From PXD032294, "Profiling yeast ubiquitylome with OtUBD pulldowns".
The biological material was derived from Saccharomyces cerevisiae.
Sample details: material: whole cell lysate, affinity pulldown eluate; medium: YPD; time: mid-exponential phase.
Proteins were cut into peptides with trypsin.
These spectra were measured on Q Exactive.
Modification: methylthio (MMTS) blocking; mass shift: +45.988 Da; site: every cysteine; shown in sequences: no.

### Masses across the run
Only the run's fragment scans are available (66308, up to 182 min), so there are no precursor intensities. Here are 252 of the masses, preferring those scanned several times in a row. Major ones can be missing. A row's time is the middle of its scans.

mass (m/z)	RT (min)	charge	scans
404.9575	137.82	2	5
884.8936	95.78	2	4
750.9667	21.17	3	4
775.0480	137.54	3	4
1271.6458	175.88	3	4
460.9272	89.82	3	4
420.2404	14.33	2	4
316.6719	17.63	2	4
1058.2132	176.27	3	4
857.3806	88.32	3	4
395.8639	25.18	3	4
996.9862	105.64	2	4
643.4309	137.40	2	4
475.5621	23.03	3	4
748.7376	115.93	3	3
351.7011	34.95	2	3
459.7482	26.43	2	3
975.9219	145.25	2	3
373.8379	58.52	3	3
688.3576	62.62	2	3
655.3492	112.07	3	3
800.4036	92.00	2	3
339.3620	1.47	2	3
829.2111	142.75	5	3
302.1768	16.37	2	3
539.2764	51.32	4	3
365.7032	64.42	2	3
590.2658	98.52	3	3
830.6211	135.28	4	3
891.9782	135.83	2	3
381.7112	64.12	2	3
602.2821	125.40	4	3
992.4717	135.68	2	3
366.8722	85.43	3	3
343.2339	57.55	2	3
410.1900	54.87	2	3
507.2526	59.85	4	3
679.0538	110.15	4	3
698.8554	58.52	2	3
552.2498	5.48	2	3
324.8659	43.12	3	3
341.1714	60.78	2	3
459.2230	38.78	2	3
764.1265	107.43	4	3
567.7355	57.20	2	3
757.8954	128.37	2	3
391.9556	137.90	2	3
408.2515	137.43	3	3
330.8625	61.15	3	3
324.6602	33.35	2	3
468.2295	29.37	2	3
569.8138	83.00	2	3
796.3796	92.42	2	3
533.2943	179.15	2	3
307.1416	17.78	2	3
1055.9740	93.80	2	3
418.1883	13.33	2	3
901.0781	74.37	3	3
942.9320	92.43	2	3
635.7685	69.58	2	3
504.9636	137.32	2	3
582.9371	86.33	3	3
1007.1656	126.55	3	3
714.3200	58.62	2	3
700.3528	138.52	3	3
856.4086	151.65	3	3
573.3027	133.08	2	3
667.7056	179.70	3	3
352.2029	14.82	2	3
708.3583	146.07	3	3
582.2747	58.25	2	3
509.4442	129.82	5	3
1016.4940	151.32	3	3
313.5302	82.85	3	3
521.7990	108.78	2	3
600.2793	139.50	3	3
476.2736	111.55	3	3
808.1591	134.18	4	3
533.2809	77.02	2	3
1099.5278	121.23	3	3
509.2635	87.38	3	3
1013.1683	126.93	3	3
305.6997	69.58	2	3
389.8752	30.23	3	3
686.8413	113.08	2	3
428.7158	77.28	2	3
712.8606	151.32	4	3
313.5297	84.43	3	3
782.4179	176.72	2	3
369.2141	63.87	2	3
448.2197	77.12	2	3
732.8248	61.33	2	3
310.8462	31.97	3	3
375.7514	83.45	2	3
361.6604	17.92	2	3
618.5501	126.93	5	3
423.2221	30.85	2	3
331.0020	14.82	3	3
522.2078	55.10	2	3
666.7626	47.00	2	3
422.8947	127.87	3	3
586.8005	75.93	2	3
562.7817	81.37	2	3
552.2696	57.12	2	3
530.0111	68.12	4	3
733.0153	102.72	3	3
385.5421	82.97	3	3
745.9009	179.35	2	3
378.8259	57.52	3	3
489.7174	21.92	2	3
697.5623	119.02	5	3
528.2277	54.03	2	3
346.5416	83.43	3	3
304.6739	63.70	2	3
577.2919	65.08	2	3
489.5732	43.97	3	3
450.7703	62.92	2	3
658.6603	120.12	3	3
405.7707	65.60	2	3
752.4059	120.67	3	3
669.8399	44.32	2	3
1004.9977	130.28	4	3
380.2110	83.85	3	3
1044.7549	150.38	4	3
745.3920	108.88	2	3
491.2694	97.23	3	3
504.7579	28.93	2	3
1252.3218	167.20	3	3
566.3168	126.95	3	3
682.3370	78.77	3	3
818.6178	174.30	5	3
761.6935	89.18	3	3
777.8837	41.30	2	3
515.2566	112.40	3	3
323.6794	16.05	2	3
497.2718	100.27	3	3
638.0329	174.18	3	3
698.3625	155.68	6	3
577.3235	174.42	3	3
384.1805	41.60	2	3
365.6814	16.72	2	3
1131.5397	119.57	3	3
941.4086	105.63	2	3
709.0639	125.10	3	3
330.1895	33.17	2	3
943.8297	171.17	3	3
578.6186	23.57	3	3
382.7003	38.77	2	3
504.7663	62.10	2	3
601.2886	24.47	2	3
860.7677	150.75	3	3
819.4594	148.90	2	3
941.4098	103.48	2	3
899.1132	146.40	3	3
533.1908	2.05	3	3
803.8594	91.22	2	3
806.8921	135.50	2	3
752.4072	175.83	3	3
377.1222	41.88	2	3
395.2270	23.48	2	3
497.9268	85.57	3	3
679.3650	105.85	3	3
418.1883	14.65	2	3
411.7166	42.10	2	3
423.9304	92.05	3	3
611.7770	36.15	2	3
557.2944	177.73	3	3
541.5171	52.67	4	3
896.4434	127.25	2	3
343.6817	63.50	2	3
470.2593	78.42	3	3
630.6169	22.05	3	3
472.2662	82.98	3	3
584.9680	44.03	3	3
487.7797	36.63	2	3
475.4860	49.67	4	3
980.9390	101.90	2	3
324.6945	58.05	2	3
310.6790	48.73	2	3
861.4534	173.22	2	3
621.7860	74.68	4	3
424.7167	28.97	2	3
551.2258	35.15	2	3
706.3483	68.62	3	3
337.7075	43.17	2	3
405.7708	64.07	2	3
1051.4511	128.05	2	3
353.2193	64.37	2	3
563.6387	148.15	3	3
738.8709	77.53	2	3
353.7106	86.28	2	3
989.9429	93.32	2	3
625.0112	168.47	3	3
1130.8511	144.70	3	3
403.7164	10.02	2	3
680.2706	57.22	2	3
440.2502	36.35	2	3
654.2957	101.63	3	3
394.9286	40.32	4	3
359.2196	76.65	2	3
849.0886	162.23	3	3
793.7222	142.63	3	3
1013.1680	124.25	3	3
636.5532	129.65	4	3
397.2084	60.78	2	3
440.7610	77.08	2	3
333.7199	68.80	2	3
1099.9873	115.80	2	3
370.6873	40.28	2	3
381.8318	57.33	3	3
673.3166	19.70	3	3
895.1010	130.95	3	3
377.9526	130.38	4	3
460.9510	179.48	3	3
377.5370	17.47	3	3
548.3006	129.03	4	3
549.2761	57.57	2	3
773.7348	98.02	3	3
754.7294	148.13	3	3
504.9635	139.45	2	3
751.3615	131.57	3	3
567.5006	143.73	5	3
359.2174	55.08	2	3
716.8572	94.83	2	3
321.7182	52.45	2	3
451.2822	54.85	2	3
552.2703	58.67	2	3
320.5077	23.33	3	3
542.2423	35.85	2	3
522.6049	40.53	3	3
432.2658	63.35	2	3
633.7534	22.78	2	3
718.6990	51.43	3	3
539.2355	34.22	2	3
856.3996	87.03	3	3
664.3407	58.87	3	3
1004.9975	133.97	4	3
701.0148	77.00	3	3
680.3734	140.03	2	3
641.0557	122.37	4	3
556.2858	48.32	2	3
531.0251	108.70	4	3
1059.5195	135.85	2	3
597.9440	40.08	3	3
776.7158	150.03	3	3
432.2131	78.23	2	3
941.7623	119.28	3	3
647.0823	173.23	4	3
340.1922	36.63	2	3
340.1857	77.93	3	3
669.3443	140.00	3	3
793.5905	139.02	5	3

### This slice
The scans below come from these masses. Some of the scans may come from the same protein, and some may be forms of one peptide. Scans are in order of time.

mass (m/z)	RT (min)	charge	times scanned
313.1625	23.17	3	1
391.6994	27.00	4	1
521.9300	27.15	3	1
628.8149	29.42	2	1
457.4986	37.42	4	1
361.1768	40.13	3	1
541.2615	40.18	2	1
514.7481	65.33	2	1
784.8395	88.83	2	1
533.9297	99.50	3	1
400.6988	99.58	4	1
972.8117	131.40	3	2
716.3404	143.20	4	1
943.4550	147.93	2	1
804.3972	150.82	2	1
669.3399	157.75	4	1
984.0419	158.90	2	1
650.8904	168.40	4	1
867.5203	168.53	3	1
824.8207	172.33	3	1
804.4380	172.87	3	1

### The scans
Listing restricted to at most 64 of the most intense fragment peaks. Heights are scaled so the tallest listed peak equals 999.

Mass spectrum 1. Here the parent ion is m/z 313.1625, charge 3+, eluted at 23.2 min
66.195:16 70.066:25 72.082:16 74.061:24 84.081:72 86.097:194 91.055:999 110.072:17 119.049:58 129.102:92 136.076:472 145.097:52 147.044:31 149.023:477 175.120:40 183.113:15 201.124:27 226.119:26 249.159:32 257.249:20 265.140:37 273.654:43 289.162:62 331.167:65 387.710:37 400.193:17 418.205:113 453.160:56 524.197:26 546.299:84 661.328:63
Annotated peaks: 175.120 (y1) | 289.162 (y2) | 418.205 (y3) | 546.299 (y4) | 273.654 (y4^2+) | 661.328 (y5) | 331.167 (y5^2+) | 387.710 (y6^2+) | 400.193 (y3-H2O) | 265.140 (y4-NH3^2+) | 249.159 (a2) | 84.081 (imm K-NH3) | 86.097 (imm L/I) | 136.076 (imm Y)
Candidates:
1. YLDKENR | confident, 99%
Protein: Methylenetetrahydrofolate dehydrogenase [NAD(+)] (MTD1, Q02046)

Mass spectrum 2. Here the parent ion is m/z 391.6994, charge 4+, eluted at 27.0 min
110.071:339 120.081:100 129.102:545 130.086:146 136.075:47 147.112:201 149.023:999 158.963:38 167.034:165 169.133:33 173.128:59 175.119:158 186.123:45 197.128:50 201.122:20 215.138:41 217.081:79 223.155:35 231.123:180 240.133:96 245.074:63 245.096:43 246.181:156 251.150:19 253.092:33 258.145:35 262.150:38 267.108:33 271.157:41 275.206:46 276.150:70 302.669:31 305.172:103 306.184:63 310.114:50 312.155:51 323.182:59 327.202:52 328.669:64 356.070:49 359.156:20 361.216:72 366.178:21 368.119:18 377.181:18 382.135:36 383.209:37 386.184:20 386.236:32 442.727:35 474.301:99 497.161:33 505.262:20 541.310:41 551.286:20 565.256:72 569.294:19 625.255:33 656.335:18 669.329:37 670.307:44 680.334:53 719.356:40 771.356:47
Annotated peaks: 147.112 (y1) | 275.206 (y2) | 541.310 (y4) | 271.157 (y4^2+) | 656.335 (y5) | 328.669 (y5^2+) | 771.356 (y6) | 386.184 (y6^2+) | 442.727 (y7^2+) | 186.123 (b2) | 323.182 (b3) | 551.286 (b5) | 276.150 (b5^2+) | 680.334 (b6) | 129.102 (y1-H2O) | 130.086 (y1-NH3) | 386.236 (y3-H2O) | 262.150 (y4-H2O^2+) | 377.181 (y6-H2O^2+) | 305.172 (b3-H2O) | 366.178 (int HID) | 368.119 (int DDH) | 382.135 (int DHE) | 497.161 (int DDHE) | 110.071 (imm H)
Candidates:
1. GKHIDELDDHEKK | confident, 99%
Protein: Deoxyhypusine synthase (DYS1, P38791)

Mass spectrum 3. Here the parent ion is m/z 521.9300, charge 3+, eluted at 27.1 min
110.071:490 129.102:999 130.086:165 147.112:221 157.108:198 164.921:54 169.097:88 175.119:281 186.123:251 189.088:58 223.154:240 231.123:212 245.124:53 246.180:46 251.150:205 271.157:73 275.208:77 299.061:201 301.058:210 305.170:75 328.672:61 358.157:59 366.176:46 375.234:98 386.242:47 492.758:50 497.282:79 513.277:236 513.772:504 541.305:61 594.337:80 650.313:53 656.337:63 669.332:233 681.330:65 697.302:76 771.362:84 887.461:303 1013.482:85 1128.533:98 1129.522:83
Same neutral mass as scan 2, at another charge and at about the same time. Recurring here: that scan's b2, y1, y2, y4, y4^2+, y5, y5^2+ and y6.
Annotated peaks: 147.112 (y1) | 275.208 (y2) | 541.305 (y4) | 271.157 (y4^2+) | 656.337 (y5) | 328.672 (y5^2+) | 771.362 (y6) | 1013.482 (y8) | 1128.533 (y9) | 186.123 (b2) | 129.102 (y1-H2O) | 130.086 (y1-NH3) | 386.242 (y3-H2O) | 681.330 (y11-NH3^2+) | 169.097 (b2-NH3) | 305.170 (b3-H2O) | 358.157 (int IDE) | 366.176 (int HID) | 110.071 (imm H)
Candidates:
1. GKHIDELDDHEKK | confident, 99%
Protein: Deoxyhypusine synthase (DYS1, P38791)

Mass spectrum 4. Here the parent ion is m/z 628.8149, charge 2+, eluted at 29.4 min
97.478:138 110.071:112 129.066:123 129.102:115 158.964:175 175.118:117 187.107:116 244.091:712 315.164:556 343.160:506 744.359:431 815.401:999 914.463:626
Annotated peaks: 744.359 (y7) | 815.401 (y8) | 914.463 (y9) | 129.066 (b2) | 244.091 (b3) | 343.160 (b4) | 129.102 (y1-H2O) | 187.107 (y2-NH3) | 315.164 (a4) | 110.071 (imm H)
Candidates:
1. GADVVATTNSHGK | fairly confident, 90%
Protein: Ubiquitin-activating enzyme E1-like (UBA2, P52488)

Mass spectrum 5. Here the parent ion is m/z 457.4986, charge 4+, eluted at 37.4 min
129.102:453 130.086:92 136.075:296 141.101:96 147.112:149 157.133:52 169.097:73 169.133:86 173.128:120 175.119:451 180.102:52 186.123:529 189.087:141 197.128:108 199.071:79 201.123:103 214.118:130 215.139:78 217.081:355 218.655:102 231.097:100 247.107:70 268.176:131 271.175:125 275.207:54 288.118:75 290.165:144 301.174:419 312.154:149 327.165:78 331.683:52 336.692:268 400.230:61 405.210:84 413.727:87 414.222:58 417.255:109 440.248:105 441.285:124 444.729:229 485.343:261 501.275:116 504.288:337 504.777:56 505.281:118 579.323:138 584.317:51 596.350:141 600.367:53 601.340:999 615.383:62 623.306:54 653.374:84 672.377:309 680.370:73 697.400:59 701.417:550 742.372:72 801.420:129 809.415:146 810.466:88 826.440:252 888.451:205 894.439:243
Annotated peaks: 175.119 (y1) | 417.255 (y3) | 504.288 (y4) | 601.340 (y5) | 301.174 (y5^2+) | 672.377 (y6) | 336.692 (y6^2+) | 801.420 (y7) | 888.451 (y8) | 444.729 (y8^2+) | 501.275 (y9^2+) | 596.350 (b5) | 697.400 (b6) | 826.440 (b7) | 413.727 (b7^2+) | 400.230 (y3-NH3) | 584.317 (y5-NH3) | 268.176 (b2-NH3) | 579.323 (b5-NH3) | 290.165 (b5-NH3^2+) | 680.370 (b6-NH3) | 809.415 (b7-NH3) | 405.210 (b7-NH3^2+) | 504.777 (b9-H2O^2+) | 141.101 (int AP-CO) | 169.097 (int AP) | 169.133 (int PV-CO) | 173.128 (int IS-CO) | 189.087 (int DT-CO) | 197.128 (int PV) | 199.071 (int DT-H2O) | 201.123 (int IS) | 217.081 (int DT) | 231.097 (int TE) | 288.118 (int SEA) | 312.154 (int PVD)
Candidates:
1. KRPVDTEISEAPSNKR | confident, 99%
Protein: Ubiquitin-activating enzyme E1-like (UBA2, P52488)

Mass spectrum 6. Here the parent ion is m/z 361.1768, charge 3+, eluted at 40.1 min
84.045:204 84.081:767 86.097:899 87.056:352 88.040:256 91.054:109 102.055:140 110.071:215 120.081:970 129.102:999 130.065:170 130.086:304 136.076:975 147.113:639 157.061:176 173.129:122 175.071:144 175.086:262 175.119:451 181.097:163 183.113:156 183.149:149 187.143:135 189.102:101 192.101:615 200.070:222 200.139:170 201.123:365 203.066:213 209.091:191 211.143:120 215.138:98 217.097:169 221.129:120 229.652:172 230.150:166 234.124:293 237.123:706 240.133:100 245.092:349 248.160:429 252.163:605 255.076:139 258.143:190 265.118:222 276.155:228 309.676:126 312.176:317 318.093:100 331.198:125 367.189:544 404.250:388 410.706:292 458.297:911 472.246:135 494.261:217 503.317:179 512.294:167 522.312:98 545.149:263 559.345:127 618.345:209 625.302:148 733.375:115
Annotated peaks: 147.113 (y1) | 276.155 (y2) | 404.250 (y3) | 503.317 (y4) | 252.163 (y4^2+) | 618.345 (y5) | 309.676 (y5^2+) | 733.375 (y6) | 367.189 (y6^2+) | 410.706 (y7^2+) | 129.102 (y1-H2O) | 130.086 (y1-NH3) | 258.143 (y2-H2O) | 245.092 (b2-NH3) | 87.056 (a1) | 234.124 (a2) | 318.093 (int SDD) | 84.045 (imm E-H2O) | 84.081 (imm K-NH3) | 88.040 (imm D) | 102.055 (imm E) | 120.081 (imm F)
Candidates:
1. NFSDDVKEK | confident, 99%
Protein: Methylenetetrahydrofolate dehydrogenase [NAD(+)] (MTD1, Q02046)

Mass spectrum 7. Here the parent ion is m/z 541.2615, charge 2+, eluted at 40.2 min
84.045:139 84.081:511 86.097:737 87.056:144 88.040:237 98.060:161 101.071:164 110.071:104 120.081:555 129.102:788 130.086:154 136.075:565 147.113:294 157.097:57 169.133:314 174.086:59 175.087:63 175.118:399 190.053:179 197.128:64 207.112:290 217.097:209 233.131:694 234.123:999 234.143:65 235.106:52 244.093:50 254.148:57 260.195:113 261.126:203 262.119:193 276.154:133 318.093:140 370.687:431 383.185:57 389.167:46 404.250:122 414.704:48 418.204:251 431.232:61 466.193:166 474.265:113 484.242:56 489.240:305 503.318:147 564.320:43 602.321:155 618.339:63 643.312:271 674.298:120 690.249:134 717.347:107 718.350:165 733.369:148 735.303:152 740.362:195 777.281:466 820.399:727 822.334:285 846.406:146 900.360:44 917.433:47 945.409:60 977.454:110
Same neutral mass as scan 6, at another charge and at about the same time. The peaks in common include that scan's y1, y2, y3, y4, y5 and y6.
Annotated peaks: 147.113 (y1) | 276.154 (y2) | 404.250 (y3) | 503.318 (y4) | 618.339 (y5) | 733.369 (y6) | 820.399 (y7) | 484.242 (y8^2+) | 262.119 (b2) | 129.102 (y1-H2O) | 130.086 (y1-NH3) | 87.056 (a1) | 234.123 (a2) | 318.093 (int SDD) | 84.045 (imm E-H2O) | 84.081 (imm K-NH3) | 88.040 (imm D) | 120.081 (imm F)
Candidates:
1. NFSDDVKEK | confident, 99%
Protein: Methylenetetrahydrofolate dehydrogenase [NAD(+)] (MTD1, Q02046)

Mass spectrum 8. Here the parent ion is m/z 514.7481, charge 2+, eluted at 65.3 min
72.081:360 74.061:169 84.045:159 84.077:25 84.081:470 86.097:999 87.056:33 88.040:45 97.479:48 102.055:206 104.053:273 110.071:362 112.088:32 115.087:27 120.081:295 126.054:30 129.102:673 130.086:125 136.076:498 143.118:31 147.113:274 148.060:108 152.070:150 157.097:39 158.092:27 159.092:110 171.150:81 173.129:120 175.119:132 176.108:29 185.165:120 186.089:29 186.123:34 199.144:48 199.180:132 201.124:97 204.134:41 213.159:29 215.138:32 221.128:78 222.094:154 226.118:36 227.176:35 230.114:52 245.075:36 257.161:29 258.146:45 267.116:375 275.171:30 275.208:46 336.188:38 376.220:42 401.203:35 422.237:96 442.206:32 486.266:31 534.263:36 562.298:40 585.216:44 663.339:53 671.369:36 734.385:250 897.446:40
Annotated peaks: 147.113 (y1) | 275.171 (y2) | 376.220 (y3) | 562.298 (y4) | 663.339 (y5) | 734.385 (y6) | 897.446 (y7) | 129.102 (y1-H2O) | 130.086 (y1-NH3) | 257.161 (y2-H2O) | 258.146 (y2-NH3) | 267.116 (a2) | 74.061 (imm T) | 84.045 (imm Q-NH3) | 84.081 (imm K-NH3) | 104.053 (imm M) | 136.076 (imm Y) | 159.092 (imm W)
Candidates:
1. MYATWTQK | confident, 99%
Protein: Methylenetetrahydrofolate dehydrogenase [NAD(+)] (MTD1, Q02046)

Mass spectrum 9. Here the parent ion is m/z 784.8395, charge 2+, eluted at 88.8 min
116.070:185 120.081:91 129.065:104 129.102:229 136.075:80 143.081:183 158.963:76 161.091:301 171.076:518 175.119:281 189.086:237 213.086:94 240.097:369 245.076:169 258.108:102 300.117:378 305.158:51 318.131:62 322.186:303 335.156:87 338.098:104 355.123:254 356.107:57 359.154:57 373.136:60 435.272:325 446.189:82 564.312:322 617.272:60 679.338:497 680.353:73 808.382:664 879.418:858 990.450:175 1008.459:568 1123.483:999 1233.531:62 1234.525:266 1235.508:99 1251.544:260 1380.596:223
Annotated peaks: 175.119 (y1) | 322.186 (y2) | 435.272 (y3) | 564.312 (y4) | 679.338 (y5) | 808.382 (y6) | 879.418 (y7) | 1008.459 (y8) | 1123.483 (y9) | 1251.544 (y10) | 1380.596 (y11) | 189.086 (b2) | 318.131 (b3) | 446.189 (b4) | 305.158 (y2-NH3) | 990.450 (y8-H2O) | 1233.531 (y10-H2O) | 1234.525 (y10-NH3) | 617.272 (y10-H2O^2+) | 171.076 (b2-H2O) | 300.117 (b3-H2O) | 161.091 (a2) | 240.097 (int EQ-H2O) | 245.076 (int DE) | 258.108 (int EQ) | 355.123 (int EQD-H2O) | 359.154 (int TEQ) | 373.136 (int EQD) | 120.081 (imm F)
Candidates:
1. STEQDEAEDEIFR | confident, 99%
Protein: Serine/threonine-protein kinase RIO1 (RIO1, Q12196)

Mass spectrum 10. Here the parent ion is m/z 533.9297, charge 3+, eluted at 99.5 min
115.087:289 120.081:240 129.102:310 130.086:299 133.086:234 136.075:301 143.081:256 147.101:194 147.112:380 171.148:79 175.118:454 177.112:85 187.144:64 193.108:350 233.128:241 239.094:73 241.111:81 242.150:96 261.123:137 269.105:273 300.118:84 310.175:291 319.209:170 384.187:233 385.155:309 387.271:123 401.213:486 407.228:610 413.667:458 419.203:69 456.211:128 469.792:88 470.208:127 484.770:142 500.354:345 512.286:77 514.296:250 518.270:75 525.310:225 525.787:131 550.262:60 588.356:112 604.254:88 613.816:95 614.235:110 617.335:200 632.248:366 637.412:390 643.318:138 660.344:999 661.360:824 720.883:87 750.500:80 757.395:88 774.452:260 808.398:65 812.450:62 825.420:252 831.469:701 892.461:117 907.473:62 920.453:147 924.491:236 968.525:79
Annotated peaks: 175.118 (y1) | 401.213 (y3) | 514.296 (y4) | 661.360 (y5) | 774.452 (y6) | 831.469 (y7) | 968.525 (y8) | 484.770 (y8^2+) | 269.105 (b2) | 632.248 (b5) | 385.155 (b6^2+) | 413.667 (b7^2+) | 470.208 (b8^2+) | 384.187 (y3-NH3) | 407.228 (y7-H2O^2+) | 614.235 (b5-H2O) | 241.111 (a2) | 604.254 (a5) | 120.081 (imm F)
Candidates:
1. HMFSEHGLFIPER | confident, 99%
Protein: Cytoplasmic 60S subunit biogenesis factor REH1 (REH1, Q06709)

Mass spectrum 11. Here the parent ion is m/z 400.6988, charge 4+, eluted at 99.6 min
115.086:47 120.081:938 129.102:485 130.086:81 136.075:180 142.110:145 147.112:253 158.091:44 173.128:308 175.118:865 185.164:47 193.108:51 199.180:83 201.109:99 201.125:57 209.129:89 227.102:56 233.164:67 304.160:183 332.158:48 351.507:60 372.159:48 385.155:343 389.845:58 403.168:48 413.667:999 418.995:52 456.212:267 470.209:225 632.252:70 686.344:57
Same neutral mass as scan 10, at another charge and at about the same time. The peaks in common include that scan's b5, b6^2+, b7^2+, b8^2+ and y1.
Annotated peaks: 175.118 (y1) | 304.160 (y2) | 201.109 (y3^2+) | 632.252 (b5) | 385.155 (b6^2+) | 413.667 (b7^2+) | 470.209 (b8^2+) | 158.091 (y1-NH3) | 227.102 (int PE) | 120.081 (imm F)
Candidates:
1. HMFSEHGLFIPER | confident, 99%
Protein: Cytoplasmic 60S subunit biogenesis factor REH1 (REH1, Q06709)

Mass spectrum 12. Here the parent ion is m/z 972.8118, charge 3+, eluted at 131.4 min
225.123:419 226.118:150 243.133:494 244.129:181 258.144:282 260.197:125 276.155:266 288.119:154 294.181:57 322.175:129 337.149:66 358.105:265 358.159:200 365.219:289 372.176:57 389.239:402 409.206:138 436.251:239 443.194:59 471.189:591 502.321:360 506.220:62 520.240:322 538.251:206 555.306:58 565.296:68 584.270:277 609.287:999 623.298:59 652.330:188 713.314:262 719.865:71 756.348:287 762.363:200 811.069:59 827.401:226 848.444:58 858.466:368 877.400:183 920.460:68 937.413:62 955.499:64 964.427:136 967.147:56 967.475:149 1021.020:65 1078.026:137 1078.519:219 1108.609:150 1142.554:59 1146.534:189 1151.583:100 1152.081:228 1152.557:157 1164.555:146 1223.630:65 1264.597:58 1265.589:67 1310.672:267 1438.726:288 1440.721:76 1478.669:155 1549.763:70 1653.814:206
Annotated peaks: 276.155 (y2) | 389.239 (y3) | 502.321 (y4) | 858.466 (y7) | 1108.609 (y9) | 1223.630 (y10) | 1310.672 (y11) | 1438.726 (y13) | 719.865 (y13^2+) | 1653.814 (y15) | 827.401 (y15^2+) | 920.460 (y17^2+) | 1078.026 (y20^2+) | 1151.583 (y21^2+) | 243.133 (b2) | 372.176 (b3) | 762.363 (b6) | 877.400 (b7) | 964.427 (b8) | 1164.555 (b10) | 1264.597 (b23^2+) | 258.144 (y2-H2O) | 1549.763 (y14-NH3) | 1142.554 (y21-H2O^2+) | 225.123 (b2-H2O) | 1146.534 (b10-H2O) | 623.298 (b11-H2O^2+) | 967.147 (precursor-NH3^3+) | 244.129 (int DK) | 358.159 (int LED) | 506.220 (int DKFD) | 520.240 (int EDKF) | 967.475 (precursor-NH3^3+ M+1) | 1078.519 (y20^2+ M+1) | 1152.081 (y21^2+ M+1)
Candidates:
1. (ac)-SLEDKFDSLSVSQGASDHINNQLLEK | confident, 99%
Protein: Serine/threonine-protein kinase RIO1 (RIO1, Q12196)

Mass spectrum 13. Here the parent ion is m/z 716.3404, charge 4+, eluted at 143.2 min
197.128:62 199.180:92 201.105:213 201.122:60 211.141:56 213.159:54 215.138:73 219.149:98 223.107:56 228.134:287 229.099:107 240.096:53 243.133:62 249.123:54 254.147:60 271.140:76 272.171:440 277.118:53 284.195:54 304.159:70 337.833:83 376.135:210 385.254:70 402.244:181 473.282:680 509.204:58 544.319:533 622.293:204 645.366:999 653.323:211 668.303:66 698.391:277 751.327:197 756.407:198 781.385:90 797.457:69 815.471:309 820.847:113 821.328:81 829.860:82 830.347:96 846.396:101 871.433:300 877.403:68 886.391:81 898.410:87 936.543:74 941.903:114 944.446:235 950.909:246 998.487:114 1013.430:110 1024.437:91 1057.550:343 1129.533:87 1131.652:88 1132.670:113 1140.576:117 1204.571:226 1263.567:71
Annotated peaks: 402.244 (y3) | 473.282 (y4) | 544.319 (y5) | 645.366 (y6) | 815.471 (y8) | 509.204 (b4) | 622.293 (b5) | 751.327 (b6) | 898.410 (b7) | 1013.430 (b8) | 886.391 (b15^2+) | 950.909 (b16^2+) | 1024.437 (b17^2+) | 698.391 (y7-H2O) | 797.457 (y8-H2O) | 240.096 (b2-H2O) | 820.847 (b14-H2O^2+) | 821.328 (b14-NH3^2+) | 941.903 (b16-H2O^2+) | 197.128 (int TL-H2O) | 215.138 (int TL) | 228.134 (int NI) | 243.133 (int IE) | 249.123 (int EF-CO) | 277.118 (int EF)
Candidates:
1. EQNHIEFDKDDADTLEFVATAANIR | confident, 99%
Protein: Ubiquitin-activating enzyme E1-like (UBA2, P52488)

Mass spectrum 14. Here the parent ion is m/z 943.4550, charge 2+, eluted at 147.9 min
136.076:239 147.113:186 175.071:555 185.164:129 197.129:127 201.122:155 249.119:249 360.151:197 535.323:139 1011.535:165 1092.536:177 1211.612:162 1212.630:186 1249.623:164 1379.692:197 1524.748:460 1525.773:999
Annotated peaks: no assignments
Candidates: unassigned

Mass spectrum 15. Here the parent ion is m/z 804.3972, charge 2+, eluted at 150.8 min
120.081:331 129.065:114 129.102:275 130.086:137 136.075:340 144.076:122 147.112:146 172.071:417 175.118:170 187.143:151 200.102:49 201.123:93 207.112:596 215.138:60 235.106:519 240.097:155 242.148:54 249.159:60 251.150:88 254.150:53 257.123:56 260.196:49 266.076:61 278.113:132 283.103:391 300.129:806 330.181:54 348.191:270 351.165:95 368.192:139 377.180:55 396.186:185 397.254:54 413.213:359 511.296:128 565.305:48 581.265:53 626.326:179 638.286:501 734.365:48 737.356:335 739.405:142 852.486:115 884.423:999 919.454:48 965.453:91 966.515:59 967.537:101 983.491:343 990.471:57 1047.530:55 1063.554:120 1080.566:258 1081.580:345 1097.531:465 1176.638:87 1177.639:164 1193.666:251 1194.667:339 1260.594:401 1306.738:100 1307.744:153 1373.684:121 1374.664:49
Annotated peaks: 175.118 (y1) | 581.265 (y4) | 638.286 (y5) | 737.356 (y6) | 884.423 (y7) | 983.491 (y8) | 1097.531 (y9) | 1260.594 (y10) | 1373.684 (y11) | 235.106 (b2) | 348.191 (b3) | 330.181 (b3-H2O) | 207.112 (a2) | 144.076 (int GN-CO) | 172.071 (int GN) | 278.113 (int YN) | 377.180 (int YNV) | 120.081 (imm F) | 136.075 (imm Y)
Candidates:
1. SFLYNVFVGNYER | confident, 99%
Protein: Triacylglycerol lipase 4 (TGL4, P36165)

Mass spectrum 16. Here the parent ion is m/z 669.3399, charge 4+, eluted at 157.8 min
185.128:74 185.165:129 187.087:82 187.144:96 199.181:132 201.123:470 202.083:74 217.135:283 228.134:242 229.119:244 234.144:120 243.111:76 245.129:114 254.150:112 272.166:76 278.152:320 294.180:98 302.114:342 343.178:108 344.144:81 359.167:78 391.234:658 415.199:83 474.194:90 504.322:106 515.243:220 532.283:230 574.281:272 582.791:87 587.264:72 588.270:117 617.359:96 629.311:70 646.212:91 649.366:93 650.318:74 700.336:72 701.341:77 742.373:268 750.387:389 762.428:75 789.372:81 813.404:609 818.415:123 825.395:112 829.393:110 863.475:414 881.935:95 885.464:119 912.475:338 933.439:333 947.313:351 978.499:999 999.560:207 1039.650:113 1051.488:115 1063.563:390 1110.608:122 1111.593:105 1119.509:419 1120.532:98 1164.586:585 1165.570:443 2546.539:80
Annotated peaks: 234.144 (y2) | 588.270 (y9^2+) | 789.372 (y13^2+) | 515.243 (b4) | 343.178 (b6^2+) | 742.373 (b7) | 813.404 (b8) | 912.475 (b9)
Candidates:
1. HMVFIGGAVLASIMADKDHM(ox)WLSK as its M+1 isotope | tentative, 55%
2. HMVFIGGAVLASIM(ox)ADKDHMWLSK as its M+1 isotope | doubtful, 30%
The doubt is over which residue is modified.
Protein: Actin-related protein 2 (ARP2, P32381)

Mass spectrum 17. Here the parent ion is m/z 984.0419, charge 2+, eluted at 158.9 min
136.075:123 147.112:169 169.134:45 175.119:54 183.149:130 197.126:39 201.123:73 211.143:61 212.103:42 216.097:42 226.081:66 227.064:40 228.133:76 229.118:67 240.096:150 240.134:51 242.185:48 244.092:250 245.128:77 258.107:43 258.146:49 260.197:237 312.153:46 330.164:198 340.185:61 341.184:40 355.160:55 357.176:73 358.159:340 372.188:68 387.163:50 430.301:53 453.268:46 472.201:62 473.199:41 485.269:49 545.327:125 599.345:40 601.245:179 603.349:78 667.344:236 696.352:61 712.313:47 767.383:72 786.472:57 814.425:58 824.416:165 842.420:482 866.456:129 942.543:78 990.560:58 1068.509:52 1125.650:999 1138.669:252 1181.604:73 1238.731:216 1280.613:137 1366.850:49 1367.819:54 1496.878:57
Annotated peaks: 147.112 (y1) | 260.197 (y2) | 430.301 (y4) | 545.327 (y5) | 786.472 (y7) | 1125.650 (y10) | 1238.731 (y11) | 358.159 (b3) | 472.201 (b4) | 601.245 (b5) | 842.420 (b7) | 1068.509 (b9) | 1181.604 (b10) | 242.185 (y2-H2O) | 227.064 (b2-H2O) | 712.313 (b6-NH3) | 824.416 (b7-H2O) | 330.164 (a3) | 814.425 (a7) | 183.149 (int LP-CO) | 201.123 (int DI-CO) | 211.143 (int LP) | 216.097 (int NE-CO) | 226.081 (int NE-H2O) | 228.133 (int IN) | 229.118 (int DI) | 240.134 (int EK-H2O) | 244.092 (int NE) | 258.146 (int EK) | 340.185 (int LPE) | 357.176 (int INE) | 372.188 (int NEK) | 453.268 (int LPEL) | 485.269 (int INEK) | 696.352 (int PELLQD)
Candidates:
1. (ac)-SDINEKLPELLQDAVLK | confident, 99%
Protein: Deoxyhypusine synthase (DYS1, P38791)

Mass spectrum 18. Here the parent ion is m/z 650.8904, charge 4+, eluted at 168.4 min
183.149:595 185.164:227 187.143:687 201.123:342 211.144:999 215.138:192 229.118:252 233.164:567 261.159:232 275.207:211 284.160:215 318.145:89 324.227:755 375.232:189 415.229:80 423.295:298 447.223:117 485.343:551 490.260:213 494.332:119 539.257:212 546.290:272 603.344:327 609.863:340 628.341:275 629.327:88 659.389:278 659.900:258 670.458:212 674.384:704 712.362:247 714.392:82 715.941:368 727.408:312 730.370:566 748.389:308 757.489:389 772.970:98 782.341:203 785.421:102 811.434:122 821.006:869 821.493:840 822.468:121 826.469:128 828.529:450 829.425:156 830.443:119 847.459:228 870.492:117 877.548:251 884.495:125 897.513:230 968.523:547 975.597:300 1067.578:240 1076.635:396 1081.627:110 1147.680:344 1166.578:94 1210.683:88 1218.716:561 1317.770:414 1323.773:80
Annotated peaks: 275.207 (y2) | 485.343 (y4) | 670.458 (y6) | 757.489 (y7) | 828.529 (y8) | 975.597 (y9) | 1076.635 (y10) | 1147.680 (y11) | 1218.716 (y12) | 609.863 (y12^2+) | 1317.770 (y13) | 659.389 (y13^2+) | 715.941 (y14^2+) | 821.006 (y16^2+) | 877.548 (y17^2+) | 261.159 (b2) | 447.223 (b4) | 546.290 (b5) | 748.389 (b7) | 847.459 (b8) | 629.327 (b6-H2O) | 730.370 (b7-H2O) | 233.164 (a2) | 183.149 (int LP-CO) | 201.123 (int VT) | 211.144 (int LP) | 324.227 (int LPL) | 423.295 (int VLPL) | 494.332 (int PLIVA)
Candidates:
1. LFADVTTVLPLIVAATFASGKPIKK | confident, 99%
Protein: Deoxyhypusine synthase (DYS1, P38791)

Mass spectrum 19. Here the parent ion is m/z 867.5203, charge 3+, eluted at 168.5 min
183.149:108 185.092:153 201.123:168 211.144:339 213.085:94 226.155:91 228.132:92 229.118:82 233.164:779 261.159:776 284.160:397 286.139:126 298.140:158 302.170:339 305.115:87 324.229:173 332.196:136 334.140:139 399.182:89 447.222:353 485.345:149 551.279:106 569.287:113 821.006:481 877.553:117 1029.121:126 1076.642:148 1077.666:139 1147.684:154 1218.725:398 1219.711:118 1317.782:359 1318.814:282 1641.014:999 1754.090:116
The same neutral mass as scan 18, in a different charge state and at about the same time. The peaks in common include that scan's b4, y4, y10, y11, y12, y13, y16^2+ and y17^2+.
Annotated peaks: 485.345 (y4) | 1076.642 (y10) | 1147.684 (y11) | 1218.725 (y12) | 1317.782 (y13) | 1641.014 (y16) | 821.006 (y16^2+) | 1754.090 (y17) | 877.553 (y17^2+) | 1077.666 (y21^2+) | 261.159 (b2) | 332.196 (b3) | 447.222 (b4) | 233.164 (a2) | 183.149 (int LP-CO) | 201.123 (int VT) | 211.144 (int LP) | 226.155 (int KP) | 284.160 (int VTT-H2O) | 286.139 (int ADV) | 302.170 (int VTT) | 324.229 (int LPL) | 334.140 (int FAD)
Candidates:
1. LFADVTTVLPLIVAATFASGKPIKK | fairly confident, 90%
Protein: Deoxyhypusine synthase (DYS1, P38791)

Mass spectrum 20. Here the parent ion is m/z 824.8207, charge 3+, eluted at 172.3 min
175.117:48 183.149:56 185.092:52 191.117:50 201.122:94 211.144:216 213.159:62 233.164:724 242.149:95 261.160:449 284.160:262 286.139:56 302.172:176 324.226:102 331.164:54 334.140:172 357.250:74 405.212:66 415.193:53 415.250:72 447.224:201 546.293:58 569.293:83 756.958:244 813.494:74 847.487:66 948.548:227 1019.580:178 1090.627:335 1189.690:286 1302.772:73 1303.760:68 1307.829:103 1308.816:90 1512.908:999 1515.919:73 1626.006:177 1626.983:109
Against scan 18, this peptide measures about 128.09 Da lighter. Shared peaks include that scan's b2, b4 and b5. Shifted by that mass: scan 18's y4 to 357.250 (y3 here), y9 to 847.487 (y8 here), y10 to 948.548 (y9 here), y11 to 1019.580 (y10 here), y12 to 1090.627 (y11 here).
Annotated peaks: 357.250 (y3) | 847.487 (y8) | 948.548 (y9) | 1019.580 (y10) | 1090.627 (y11) | 1189.690 (y12) | 1302.772 (y13) | 1512.908 (y15) | 756.958 (y15^2+) | 1626.006 (y16) | 813.494 (y16^2+) | 261.160 (b2) | 447.224 (b4) | 546.293 (b5) | 415.250 (y8-H2O^2+) | 233.164 (a2) | 183.149 (int LP-CO) | 201.122 (int VT) | 211.144 (int LP) | 213.159 (int VL) | 242.149 (int VAA) | 284.160 (int VTT-H2O) | 286.139 (int ADV) | 302.172 (int VTT) | 324.226 (int LPL) | 334.140 (int FAD)
Candidates:
1. LFADVTTVLPLIVAATFASGKPIK | confident, 99%
Protein: Deoxyhypusine synthase (DYS1, P38791)

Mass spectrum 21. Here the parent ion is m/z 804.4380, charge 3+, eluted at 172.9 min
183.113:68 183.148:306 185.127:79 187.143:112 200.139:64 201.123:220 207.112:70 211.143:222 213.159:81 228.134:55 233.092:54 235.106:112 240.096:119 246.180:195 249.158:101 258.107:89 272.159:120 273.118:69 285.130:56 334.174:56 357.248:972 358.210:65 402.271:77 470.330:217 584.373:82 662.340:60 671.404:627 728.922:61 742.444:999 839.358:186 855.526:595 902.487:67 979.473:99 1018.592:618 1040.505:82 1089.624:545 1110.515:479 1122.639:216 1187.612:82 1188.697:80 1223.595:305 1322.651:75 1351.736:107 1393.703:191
Annotated peaks: 357.248 (y3) | 470.330 (y4) | 584.373 (y5) | 671.404 (y6) | 742.444 (y7) | 855.526 (y8) | 1018.592 (y9) | 1089.624 (y10) | 1188.697 (y11) | 839.358 (b7) | 1110.515 (b10) | 1223.595 (b11) | 1322.651 (b12) | 1393.703 (b13) | 183.113 (int IS-H2O) | 183.148 (int LP-CO) | 185.127 (int AL) | 200.139 (int NI-CO) | 201.123 (int IS) | 207.112 (int AY-CO) | 211.143 (int LP) | 213.159 (int LV) | 228.134 (int NI) | 235.106 (int AY) | 272.159 (int ISA) | 273.118 (int ASN) | 334.174 (int VAY)
Candidates:
1. FKGDYNNISALVAYIASNLPIK | confident, 99%
Protein: Serine/threonine-protein kinase RIO1 (RIO1, Q12196)

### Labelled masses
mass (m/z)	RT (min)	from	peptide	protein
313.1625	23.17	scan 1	YLDKENR	MTD1
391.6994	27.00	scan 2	GKHIDELDDHEKK	DYS1
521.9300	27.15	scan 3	GKHIDELDDHEKK	DYS1
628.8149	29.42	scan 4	GADVVATTNSHGK	UBA2
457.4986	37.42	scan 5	KRPVDTEISEAPSNKR	UBA2
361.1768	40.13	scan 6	NFSDDVKEK	MTD1
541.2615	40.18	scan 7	NFSDDVKEK	MTD1
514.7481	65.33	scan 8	MYATWTQK	MTD1
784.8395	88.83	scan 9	STEQDEAEDEIFR	RIO1
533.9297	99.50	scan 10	HMFSEHGLFIPER	REH1
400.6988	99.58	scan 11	HMFSEHGLFIPER	REH1
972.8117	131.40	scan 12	(ac)-SLEDKFDSLSVSQGASDHINNQLLEK	RIO1
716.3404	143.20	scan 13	EQNHIEFDKDDADTLEFVATAANIR	UBA2
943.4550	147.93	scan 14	unknown	-
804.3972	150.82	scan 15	SFLYNVFVGNYER	TGL4
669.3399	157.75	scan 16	HMVFIGGAVLASIMADKDHM(ox)WLSK as its M+1 isotope (site uncertain)	ARP2
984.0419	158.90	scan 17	(ac)-SDINEKLPELLQDAVLK	DYS1
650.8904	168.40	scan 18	LFADVTTVLPLIVAATFASGKPIKK	DYS1
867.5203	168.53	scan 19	LFADVTTVLPLIVAATFASGKPIKK	DYS1
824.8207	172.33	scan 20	LFADVTTVLPLIVAATFASGKPIK	DYS1
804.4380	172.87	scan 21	FKGDYNNISALVAYIASNLPIK	RIO1

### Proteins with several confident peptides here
- Scans 1, 6, 7 and 8: 3 peptides of Methylenetetrahydrofolate dehydrogenase [NAD(+)] (MTD1, Q02046). These scans cover residues 52-59, 137-143 and 279-287 of its 320 residues.
- Scans 2, 3, 17, 18, 19 and 20: 4 peptides of Deoxyhypusine synthase (DYS1, P38791). These scans cover residues 2-18, 77-89 and 360-384 of its 387 residues.
- Scans 4, 5 and 13: 3 peptides of Ubiquitin-activating enzyme E1-like (UBA2, P52488). These scans cover residues 324-348, 568-580 and 605-620 of its 636 residues.
- Scans 9, 12 and 21: 3 peptides of Serine/threonine-protein kinase RIO1 (RIO1, Q12196). These scans cover residues 2-27 and 313-347 of its 484 residues.